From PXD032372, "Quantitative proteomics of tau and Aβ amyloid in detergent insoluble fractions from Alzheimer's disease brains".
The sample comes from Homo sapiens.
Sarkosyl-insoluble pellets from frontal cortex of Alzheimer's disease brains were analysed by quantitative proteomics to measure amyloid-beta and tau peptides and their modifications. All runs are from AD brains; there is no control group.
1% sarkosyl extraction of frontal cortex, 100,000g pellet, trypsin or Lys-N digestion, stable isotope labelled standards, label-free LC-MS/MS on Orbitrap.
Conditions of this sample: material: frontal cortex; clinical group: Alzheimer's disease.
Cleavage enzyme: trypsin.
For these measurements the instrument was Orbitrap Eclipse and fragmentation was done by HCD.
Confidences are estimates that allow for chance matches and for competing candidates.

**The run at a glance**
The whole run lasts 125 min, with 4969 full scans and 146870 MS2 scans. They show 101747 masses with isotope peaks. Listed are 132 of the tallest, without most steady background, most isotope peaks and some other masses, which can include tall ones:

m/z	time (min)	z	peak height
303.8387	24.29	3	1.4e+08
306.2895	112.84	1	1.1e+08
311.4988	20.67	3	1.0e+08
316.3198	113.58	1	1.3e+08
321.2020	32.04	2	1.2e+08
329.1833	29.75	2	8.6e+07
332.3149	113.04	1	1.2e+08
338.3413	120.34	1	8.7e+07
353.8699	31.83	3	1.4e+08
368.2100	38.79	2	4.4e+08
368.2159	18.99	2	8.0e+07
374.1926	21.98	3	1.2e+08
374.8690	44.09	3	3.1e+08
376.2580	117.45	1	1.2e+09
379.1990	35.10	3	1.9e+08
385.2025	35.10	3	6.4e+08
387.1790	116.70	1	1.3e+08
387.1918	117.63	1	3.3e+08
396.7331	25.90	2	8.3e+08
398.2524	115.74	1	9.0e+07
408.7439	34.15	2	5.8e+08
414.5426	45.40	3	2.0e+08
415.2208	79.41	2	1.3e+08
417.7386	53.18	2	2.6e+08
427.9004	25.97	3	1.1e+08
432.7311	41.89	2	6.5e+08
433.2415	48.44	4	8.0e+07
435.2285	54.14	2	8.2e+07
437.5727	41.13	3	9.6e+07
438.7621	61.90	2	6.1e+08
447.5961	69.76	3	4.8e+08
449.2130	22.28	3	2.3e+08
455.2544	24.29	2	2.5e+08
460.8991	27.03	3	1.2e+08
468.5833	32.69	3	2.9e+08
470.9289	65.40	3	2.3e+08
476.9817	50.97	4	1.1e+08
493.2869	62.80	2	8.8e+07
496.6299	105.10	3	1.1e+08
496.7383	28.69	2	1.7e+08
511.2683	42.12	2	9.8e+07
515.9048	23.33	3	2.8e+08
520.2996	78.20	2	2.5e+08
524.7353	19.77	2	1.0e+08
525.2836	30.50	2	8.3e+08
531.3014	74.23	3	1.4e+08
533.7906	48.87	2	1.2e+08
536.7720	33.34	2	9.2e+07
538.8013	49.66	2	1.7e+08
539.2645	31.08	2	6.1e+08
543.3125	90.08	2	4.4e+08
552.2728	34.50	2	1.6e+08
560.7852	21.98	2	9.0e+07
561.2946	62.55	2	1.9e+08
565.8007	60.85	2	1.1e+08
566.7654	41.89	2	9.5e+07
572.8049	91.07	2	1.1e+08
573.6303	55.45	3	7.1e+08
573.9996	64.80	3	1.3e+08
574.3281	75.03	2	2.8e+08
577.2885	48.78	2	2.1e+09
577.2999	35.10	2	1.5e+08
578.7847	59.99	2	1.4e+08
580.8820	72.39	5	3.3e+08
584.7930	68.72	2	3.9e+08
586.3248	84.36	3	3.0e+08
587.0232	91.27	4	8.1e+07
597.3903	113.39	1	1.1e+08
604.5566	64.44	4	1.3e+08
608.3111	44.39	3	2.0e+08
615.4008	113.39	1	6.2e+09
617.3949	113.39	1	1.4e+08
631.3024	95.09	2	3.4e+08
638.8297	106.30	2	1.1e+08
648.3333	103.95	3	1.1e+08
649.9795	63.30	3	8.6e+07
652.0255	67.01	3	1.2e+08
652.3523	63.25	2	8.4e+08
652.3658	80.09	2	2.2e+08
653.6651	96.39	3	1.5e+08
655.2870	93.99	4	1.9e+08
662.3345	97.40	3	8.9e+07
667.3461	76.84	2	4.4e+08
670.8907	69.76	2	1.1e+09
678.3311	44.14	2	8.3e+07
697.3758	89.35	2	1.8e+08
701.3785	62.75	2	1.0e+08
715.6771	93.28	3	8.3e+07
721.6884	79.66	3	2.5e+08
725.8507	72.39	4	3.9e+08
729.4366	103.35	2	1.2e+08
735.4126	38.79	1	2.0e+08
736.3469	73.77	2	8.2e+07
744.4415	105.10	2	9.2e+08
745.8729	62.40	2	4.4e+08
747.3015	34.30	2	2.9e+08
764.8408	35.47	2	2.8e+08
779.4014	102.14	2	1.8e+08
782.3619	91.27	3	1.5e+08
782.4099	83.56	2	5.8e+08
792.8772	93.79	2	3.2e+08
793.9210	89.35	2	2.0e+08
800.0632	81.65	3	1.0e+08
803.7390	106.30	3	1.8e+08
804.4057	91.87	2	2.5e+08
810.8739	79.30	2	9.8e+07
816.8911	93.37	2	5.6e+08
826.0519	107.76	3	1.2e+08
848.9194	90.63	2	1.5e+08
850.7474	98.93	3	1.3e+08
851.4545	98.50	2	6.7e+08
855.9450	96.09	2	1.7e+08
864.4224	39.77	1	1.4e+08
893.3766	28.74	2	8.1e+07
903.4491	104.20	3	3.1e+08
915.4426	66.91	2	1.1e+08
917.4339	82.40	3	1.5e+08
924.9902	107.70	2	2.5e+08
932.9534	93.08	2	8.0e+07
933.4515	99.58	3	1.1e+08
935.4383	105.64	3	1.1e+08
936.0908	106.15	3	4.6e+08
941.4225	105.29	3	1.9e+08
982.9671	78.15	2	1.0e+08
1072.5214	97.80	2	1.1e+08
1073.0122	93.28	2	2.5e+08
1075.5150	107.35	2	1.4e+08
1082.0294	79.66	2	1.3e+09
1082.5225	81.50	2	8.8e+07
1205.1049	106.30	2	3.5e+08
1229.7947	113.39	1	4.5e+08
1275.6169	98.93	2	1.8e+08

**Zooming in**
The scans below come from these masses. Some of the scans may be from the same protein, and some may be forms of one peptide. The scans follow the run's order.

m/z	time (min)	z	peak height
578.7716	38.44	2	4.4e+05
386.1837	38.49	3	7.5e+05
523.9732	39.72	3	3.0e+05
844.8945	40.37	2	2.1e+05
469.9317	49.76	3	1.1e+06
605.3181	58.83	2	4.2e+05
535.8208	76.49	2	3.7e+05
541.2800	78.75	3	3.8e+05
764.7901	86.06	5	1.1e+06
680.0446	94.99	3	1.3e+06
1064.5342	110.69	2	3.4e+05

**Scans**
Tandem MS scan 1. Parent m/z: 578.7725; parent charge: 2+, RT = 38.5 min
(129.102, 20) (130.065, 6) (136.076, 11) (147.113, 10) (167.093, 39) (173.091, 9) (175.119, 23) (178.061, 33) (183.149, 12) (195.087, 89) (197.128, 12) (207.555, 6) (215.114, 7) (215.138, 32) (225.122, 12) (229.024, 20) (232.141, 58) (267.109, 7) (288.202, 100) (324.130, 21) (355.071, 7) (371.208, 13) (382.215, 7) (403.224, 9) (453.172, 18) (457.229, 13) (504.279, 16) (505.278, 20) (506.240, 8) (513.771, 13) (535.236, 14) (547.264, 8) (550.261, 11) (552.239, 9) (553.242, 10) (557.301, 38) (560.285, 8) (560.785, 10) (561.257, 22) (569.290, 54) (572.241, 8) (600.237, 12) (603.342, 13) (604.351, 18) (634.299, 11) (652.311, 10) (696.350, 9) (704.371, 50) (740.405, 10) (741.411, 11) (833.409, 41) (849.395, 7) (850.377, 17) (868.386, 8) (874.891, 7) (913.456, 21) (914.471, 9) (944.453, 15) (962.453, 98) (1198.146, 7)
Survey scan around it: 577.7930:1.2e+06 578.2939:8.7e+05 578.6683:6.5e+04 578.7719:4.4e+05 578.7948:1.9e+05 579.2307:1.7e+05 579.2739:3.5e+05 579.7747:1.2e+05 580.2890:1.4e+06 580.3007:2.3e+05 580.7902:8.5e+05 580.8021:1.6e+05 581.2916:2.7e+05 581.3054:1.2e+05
Peak annotations:
175.119: y1 +R
232.141: y2 +G
557.301: y5 +PLD
704.371: y6 +F
833.409: y7 +E
962.453: y8 +E
550.261: y9 2+ +H
195.087: b2 +GH
324.130: b3 +E
453.172: b4 +E
600.237: b5 +F
215.114: y2-NH3
944.453: y8-H2O
167.093: a2
572.241: a5
267.109: internal HE
Assignment: GHEEFPLDGR
Confidence: near certain, 99%
Source protein: YLP motif-containing protein 1 (YLPM1, P49750)

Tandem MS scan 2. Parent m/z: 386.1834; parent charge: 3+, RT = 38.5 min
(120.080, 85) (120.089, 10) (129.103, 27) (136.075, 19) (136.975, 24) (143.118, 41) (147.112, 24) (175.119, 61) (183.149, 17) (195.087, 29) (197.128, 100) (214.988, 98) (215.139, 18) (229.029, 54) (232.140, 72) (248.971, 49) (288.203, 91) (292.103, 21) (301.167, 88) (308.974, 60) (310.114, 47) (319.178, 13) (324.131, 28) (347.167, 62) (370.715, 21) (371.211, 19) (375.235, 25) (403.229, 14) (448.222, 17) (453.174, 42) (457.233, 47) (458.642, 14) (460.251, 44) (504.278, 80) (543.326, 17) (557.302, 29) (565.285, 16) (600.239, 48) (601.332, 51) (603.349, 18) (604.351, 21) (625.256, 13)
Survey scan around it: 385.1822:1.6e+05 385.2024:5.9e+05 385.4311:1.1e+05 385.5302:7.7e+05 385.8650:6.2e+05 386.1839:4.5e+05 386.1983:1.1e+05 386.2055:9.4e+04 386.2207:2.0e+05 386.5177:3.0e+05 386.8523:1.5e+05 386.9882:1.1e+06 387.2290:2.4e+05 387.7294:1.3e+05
Same neutral mass as scan 1, at another charge and at about the same time. Shared peaks include that scan's b2, b3, b4, b5, y1, y2 and y5.
Peak annotations:
175.119: y1 +R
232.140: y2 +G
347.167: y3 +D
460.251: y4 +L
557.302: y5 +P
195.087: b2 +GH
324.131: b3 +E
453.174: b4 +E
600.239: b5 +F
120.080: Imm-F
Assignment: GHEEFPLDGR
Confidence: near certain, 99%
Source protein: YLP motif-containing protein 1 (YLPM1, P49750)

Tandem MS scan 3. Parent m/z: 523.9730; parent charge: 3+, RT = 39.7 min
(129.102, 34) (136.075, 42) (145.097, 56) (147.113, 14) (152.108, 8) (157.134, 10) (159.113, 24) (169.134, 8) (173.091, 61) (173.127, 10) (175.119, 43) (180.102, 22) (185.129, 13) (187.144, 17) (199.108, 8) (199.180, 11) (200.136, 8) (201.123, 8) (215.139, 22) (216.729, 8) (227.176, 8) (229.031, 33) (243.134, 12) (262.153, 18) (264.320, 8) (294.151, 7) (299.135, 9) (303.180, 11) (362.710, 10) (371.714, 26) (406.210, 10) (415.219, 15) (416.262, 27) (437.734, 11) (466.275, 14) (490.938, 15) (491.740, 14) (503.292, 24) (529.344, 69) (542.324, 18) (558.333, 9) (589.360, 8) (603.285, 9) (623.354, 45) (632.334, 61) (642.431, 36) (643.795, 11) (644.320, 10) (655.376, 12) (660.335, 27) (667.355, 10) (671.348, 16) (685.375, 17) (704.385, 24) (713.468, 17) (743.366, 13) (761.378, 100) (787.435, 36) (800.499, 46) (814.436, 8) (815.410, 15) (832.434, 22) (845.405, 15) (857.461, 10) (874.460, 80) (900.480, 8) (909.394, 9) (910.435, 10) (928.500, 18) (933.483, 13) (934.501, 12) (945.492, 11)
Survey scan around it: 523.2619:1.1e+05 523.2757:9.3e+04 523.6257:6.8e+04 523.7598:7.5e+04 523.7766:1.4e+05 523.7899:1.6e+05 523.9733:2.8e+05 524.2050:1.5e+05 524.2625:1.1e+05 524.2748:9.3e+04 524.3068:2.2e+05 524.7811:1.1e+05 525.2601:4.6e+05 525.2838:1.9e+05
Peak annotations:
175.119: y1 +R
303.180: y2 +Q
416.262: y3 +I
529.344: y4 +I
642.431: y5 +I
713.468: y6 +A
800.499: y7 +S
671.348: b5
857.461: b7 +VS
928.500: b8 +A
Assignment: RKQEEVSAIIIQR
Confidence: near certain, 99%
Source protein: Sodium channel protein type 2 subunit alpha (SCN2A, Q99250)
Likely interfering peptide: TALEEQLSR (2+), giving b2 173.091, y2 262.153, b4 415.219, y4 503.292, y5 632.334, y6 761.378, y7 874.460

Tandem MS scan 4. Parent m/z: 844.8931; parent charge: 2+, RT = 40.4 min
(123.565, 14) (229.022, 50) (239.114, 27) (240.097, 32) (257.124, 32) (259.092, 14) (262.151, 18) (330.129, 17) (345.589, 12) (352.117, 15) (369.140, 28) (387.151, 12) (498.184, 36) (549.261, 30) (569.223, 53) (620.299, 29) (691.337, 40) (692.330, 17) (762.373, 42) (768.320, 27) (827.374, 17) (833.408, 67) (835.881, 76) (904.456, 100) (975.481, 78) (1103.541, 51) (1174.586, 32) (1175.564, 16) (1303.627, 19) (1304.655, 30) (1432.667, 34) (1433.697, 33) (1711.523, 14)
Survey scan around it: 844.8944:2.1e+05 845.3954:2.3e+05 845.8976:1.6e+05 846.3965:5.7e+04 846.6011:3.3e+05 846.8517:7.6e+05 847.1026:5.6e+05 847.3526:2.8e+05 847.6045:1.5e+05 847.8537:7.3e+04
Peak annotations:
262.151: y2 +SR
549.261: y5 +SAE
620.299: y6 +A
691.337: y7 +A
762.373: y8 +A
833.408: y9 +A
904.456: y10 +A
975.481: y11 +A
1103.541: y12 +Q
1174.586: y13 +A
1303.627: y14 +E
1432.667: y15 +E
257.124: b2 +QQ
239.114: b2-H2O
240.097: b2-NH3
369.140: b3-NH3
498.184: b4-NH3
569.223: b5-NH3
768.320: b7-NH3
835.881: parent-H2O 2+
259.092: internal EE
330.129: internal EEA
387.151: internal QEE
Assignment: QQEEAQAAAAAASAESR
Confidence: near certain, 99%
Source protein: Sodium channel protein type 2 subunit alpha (SCN2A, Q99250)

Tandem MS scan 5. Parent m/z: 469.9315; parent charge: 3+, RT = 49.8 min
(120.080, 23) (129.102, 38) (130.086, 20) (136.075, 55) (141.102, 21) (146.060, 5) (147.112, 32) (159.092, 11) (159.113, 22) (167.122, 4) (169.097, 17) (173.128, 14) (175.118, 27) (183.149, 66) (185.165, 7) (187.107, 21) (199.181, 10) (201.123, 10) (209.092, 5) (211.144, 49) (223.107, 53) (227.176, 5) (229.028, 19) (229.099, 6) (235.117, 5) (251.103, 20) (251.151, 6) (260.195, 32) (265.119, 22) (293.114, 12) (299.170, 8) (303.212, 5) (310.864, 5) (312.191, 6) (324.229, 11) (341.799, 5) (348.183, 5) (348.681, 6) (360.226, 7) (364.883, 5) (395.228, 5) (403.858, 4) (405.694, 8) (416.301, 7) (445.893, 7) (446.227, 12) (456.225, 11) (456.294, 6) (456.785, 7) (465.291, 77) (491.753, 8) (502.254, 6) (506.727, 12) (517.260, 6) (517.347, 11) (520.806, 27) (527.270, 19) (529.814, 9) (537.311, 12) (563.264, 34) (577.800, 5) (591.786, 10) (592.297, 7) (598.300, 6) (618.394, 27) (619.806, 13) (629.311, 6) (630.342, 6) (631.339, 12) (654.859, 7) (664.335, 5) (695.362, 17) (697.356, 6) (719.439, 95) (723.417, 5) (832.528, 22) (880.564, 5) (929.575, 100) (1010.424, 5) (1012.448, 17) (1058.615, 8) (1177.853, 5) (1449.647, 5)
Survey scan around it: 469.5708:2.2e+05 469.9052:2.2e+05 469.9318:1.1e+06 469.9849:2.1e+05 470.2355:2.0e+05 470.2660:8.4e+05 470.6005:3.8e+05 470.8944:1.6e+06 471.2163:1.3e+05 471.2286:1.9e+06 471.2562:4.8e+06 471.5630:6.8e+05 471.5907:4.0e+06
Peak annotations:
175.118: y1 +R
303.212: y2 +K
416.301: y3 +L
517.347: y4 +T
618.394: y5 +T
719.439: y6 +T
360.226: y6 2+
832.528: y7 +I
929.575: y8 +P
465.291: y8 2+
1058.615: y9 +E
529.814: y9 2+
654.859: y11 2+ +SY
187.107: b2 +VS
456.294: y8-H2O 2+
456.785: y8-NH3 2+
520.806: y9-H2O 2+
169.097: b2-H2O
159.113: a2
183.149: internal PI-CO
211.144: internal PI
223.107: internal SY-CO
251.103: internal SY
265.119: internal YE-CO
293.114: internal YE
312.191: internal PIT
136.075: Imm-Y
Assignment: VSYEPITTTLKR
Confidence: near certain, 99%
Source protein: Sodium channel protein type 2 subunit alpha (SCN2A, Q99250) (or a close relative)

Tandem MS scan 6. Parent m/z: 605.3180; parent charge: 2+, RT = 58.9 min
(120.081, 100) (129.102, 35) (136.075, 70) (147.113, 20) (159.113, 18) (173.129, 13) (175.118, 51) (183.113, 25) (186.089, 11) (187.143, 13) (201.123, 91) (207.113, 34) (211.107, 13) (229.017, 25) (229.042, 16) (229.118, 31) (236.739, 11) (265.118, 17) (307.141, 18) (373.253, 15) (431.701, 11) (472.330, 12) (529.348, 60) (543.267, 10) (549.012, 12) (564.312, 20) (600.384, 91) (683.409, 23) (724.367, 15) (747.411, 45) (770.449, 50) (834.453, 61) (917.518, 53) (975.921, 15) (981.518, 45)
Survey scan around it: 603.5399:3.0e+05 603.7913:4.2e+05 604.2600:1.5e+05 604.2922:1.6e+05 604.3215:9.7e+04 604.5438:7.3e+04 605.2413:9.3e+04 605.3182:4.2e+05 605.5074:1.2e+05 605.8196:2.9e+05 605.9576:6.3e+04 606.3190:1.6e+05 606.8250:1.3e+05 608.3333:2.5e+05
Peak annotations:
175.118: y1 +R
373.253: y3 +VV
472.330: y4 +V
529.348: y5 +G
600.384: y6 +A
747.411: y7 +M(+15.99)
834.453: y8 +S
981.518: y9 +F
229.118: b2 +EV
770.449: y8-CH4SO
917.518: y9-CH4SO
211.107: b2-H2O
201.123: a2
120.081: Imm-F
Assignment: EVFSM(+15.99)AGVVVR
Confidence: near certain, 99%
Source protein: Heterogeneous nuclear ribonucleoprotein M (HNRNPM, P52272)

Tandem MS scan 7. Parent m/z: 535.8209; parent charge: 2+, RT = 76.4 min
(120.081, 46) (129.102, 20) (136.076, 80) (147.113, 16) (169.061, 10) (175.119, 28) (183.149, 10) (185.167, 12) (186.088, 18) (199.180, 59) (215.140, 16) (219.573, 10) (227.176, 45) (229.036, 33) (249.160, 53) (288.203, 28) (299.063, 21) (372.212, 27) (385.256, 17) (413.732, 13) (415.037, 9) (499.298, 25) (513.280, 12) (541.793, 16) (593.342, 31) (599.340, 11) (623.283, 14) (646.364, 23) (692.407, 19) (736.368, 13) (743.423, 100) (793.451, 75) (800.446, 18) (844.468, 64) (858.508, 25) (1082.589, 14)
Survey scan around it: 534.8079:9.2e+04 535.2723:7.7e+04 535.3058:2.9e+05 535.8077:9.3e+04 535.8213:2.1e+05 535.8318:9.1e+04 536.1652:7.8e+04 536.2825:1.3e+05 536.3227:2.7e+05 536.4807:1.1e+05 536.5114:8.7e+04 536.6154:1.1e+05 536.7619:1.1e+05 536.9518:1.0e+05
Peak annotations:
175.119: y1 +R
288.203: y2 +I
385.256: y3 +P
499.298: y4 +N
646.364: y5 +F
743.423: y6 +P
372.212: y6 2+
844.468: y7 +T
227.176: b2 +IL
413.732: y7-H2O 2+
199.180: a2
215.140: internal LT
120.081: Imm-F
Assignment: ILTPFNPIR
Confidence: likely, 70%
Not ruled out: ILTPFNPLR - long shot, 30%
Source protein: Sodium channel protein type 2 subunit alpha (SCN2A, Q99250) (or a close relative)

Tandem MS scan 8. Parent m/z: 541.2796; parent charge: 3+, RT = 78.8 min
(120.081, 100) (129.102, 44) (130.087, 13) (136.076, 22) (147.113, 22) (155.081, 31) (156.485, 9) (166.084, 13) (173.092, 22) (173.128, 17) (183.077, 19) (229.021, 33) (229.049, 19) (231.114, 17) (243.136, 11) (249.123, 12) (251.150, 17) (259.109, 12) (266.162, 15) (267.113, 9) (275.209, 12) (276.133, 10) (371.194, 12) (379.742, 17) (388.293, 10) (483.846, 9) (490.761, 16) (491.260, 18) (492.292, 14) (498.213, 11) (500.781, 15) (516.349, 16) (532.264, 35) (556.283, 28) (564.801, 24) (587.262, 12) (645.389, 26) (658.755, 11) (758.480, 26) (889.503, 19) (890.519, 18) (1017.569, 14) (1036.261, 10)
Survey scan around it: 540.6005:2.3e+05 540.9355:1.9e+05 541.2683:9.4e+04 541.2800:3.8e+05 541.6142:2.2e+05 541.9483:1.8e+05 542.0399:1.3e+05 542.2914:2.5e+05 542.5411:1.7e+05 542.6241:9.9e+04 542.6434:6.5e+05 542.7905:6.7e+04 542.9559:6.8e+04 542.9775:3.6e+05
Peak annotations:
147.113: y1 +K
275.209: y2 +K
388.293: y3 +L
516.349: y4 +Q
645.389: y5 +E
758.480: y6 +L
379.742: y6 2+
889.503: y7 +M
1017.569: y8 +Q
129.102: y1-H2O
130.087: y1-NH3
500.781: y8-NH3 2+
564.801: y9-NH3 2+
183.077: b2-H2O
173.092: a2
243.136: internal LE
276.133: internal FQ
371.194: internal LEQ
120.081: Imm-F
Assignment: EAEFQQMLEQLKK
Confidence: likely, 70%
Not ruled out: EAEFQQMIEQLKK - long shot, 30%
Source protein: Sodium channel protein type 2 subunit alpha (SCN2A, Q99250) (or a close relative)

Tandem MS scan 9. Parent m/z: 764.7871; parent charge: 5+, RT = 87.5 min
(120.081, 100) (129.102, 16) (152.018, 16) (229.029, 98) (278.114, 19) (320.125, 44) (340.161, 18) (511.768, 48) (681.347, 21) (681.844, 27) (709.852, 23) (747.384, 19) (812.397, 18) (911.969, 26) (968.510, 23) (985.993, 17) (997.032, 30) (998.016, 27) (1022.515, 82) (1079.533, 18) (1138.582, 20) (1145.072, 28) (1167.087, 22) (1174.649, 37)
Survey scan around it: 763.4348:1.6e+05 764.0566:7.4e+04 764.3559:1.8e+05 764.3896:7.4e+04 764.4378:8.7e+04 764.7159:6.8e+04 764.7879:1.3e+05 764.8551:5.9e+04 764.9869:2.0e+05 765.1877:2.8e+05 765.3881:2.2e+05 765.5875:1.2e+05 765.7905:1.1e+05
Peak annotations:
812.397: y7
1022.515: y9 +PI
511.768: y9 2+
681.347: y13 2+
709.852: y14 2+ +G
320.125: b3 +GDF
1145.072: b22 2+
129.102: y1-H2O
340.161: internal PGGQ
120.081: Imm-F
681.844: y13 2+ isotope
Assignment: GDFFPPERPQQLPHGLGGIGMGLGPGGQPIDAN(+0.98)HLNK
Confidence: long shot, 30%
Not ruled out: GDFFPPERPQQLPHGLGGIGMGLGPGGQPIDANHLN(+0.98)K - long shot, 25%
Source protein: Heterogeneous nuclear ribonucleoprotein M (HNRNPM, P52272), if the peptide is right

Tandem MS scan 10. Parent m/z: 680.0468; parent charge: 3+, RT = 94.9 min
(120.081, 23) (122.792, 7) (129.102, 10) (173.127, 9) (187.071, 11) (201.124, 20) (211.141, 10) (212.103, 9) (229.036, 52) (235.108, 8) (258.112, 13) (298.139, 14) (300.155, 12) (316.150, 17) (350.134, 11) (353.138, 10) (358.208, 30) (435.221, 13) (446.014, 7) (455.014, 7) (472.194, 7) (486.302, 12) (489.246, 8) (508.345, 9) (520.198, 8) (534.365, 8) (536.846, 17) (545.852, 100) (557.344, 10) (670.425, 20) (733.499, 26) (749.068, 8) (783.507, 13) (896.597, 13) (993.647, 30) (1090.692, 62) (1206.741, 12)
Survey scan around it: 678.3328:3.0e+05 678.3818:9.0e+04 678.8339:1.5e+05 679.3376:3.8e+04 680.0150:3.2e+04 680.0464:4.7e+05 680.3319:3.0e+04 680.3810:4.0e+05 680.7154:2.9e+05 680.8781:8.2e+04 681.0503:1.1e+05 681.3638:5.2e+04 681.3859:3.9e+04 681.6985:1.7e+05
Peak annotations:
358.208: y3 +PNK
486.302: y4 +K
557.344: y5 +A
670.425: y6 +I
783.507: y7 +L
896.597: y8 +L
993.647: y9 +P
1090.692: y10 +P
545.852: y10 2+
201.124: b2 +LS
316.150: b3 +D
129.102: y1-H2O
298.139: b3-H2O
173.127: a2
187.071: internal AD
212.103: internal PN
300.155: internal DAL
350.134: internal SDF
508.345: internal PLLIA
534.365: internal PPLLI
120.081: Imm-F
Assignment: LSDFADALDPPLLIAKPNK
Confidence: near certain, 99%
Source protein: Sodium channel protein type 2 subunit alpha (SCN2A, Q99250)

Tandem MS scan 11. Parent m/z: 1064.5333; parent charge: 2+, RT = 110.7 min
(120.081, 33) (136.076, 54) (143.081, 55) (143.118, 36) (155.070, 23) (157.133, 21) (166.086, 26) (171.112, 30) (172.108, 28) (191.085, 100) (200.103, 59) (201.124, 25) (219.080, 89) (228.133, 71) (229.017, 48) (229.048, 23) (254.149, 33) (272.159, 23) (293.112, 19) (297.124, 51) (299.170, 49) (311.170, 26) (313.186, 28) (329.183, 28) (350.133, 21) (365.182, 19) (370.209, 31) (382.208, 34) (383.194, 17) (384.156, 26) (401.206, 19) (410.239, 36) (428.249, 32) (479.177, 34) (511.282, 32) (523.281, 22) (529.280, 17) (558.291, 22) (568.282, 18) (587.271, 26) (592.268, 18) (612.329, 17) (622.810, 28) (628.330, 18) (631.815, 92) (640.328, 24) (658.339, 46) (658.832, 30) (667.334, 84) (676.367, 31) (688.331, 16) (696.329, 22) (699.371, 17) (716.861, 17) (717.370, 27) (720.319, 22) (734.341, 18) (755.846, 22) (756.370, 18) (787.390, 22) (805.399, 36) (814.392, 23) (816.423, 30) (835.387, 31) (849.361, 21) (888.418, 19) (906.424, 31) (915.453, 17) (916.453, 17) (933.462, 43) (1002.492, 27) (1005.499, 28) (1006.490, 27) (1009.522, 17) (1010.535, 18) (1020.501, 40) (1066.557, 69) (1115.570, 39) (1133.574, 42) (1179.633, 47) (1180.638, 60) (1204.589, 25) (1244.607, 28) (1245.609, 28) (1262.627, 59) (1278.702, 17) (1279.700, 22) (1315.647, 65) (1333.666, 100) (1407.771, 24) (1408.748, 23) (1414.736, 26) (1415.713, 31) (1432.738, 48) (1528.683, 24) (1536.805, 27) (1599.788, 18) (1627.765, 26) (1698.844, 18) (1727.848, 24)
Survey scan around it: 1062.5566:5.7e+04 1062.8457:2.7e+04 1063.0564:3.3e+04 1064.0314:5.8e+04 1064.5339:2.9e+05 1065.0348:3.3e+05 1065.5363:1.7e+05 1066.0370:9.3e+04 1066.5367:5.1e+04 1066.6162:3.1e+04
Peak annotations:
166.086: y1 +F
297.124: y2 +M
384.156: y3 +S
568.282: y5 +AI
696.329: y6 +Q
1599.788: y14
171.112: b2 +GI
228.133: b3 +G
329.183: b4 +T
428.249: b5 +V
676.367: b7 +TF
805.399: b8 +E
933.462: b9 +Q
1020.501: b10 +S
1133.574: b11 +I
1262.627: b12 +E
1333.666: b13 +A
1432.738: b14 +V
311.170: b4-H2O
410.239: b5-H2O
511.282: b6-H2O
787.390: b8-H2O
915.453: b9-H2O
916.453: b9-NH3
1002.492: b10-H2O
1115.570: b11-H2O
1244.607: b12-H2O
1245.609: b12-NH3
1315.647: b13-H2O
1414.736: b14-H2O
1415.713: b14-NH3
143.118: a2
254.149: internal IGT-H2O
272.159: internal IGT
299.170: internal AVQ
313.186: internal QAI
370.209: internal AVQA
401.206: internal SIEA
120.081: Imm-F
Assignment: GIGTVTFEQSIEAVQAISMF
Confidence: near certain, 99%
Source protein: Heterogeneous nuclear ribonucleoprotein M (HNRNPM, P52272)

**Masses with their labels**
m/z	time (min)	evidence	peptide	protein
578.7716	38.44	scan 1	GHEEFPLDGR	YLPM1
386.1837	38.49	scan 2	GHEEFPLDGR	YLPM1
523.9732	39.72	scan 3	RKQEEVSAIIIQR	SCN2A
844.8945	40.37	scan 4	QQEEAQAAAAAASAESR	SCN2A
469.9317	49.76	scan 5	VSYEPITTTLKR	SCN2A (or a close relative)
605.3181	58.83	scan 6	EVFSM(+15.99)AGVVVR	HNRNPM
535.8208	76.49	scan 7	ILTPFNPIR (I or L uncertain)	SCN2A (or a close relative)
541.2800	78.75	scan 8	EAEFQQMLEQLKK (I or L uncertain)	SCN2A (or a close relative)
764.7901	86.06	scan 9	GDFFPPERPQQLPHGLGGIGMGLGPGGQPIDAN(+0.98)HLNK (only a guess)	HNRNPM, if the peptide is right
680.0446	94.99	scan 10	LSDFADALDPPLLIAKPNK	SCN2A
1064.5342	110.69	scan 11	GIGTVTFEQSIEAVQAISMF	HNRNPM

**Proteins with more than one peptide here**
- Scans 3, 4, 5, 7, 8 and 10: 6 peptides of Sodium channel protein type 2 subunit alpha (SCN2A, Q99250). These scans cover residues 111-119, 443-472, 1818-1836 and 1891-1914 of its 2005 residues. 3 of the peptides could also come from a close relative.
- Scans 6 and 11: 2 peptides of Heterogeneous nuclear ribonucleoprotein M (HNRNPM, P52272). These scans cover residues 222-232 and 245-264 of its 730 residues. Scan 9 may belong here too.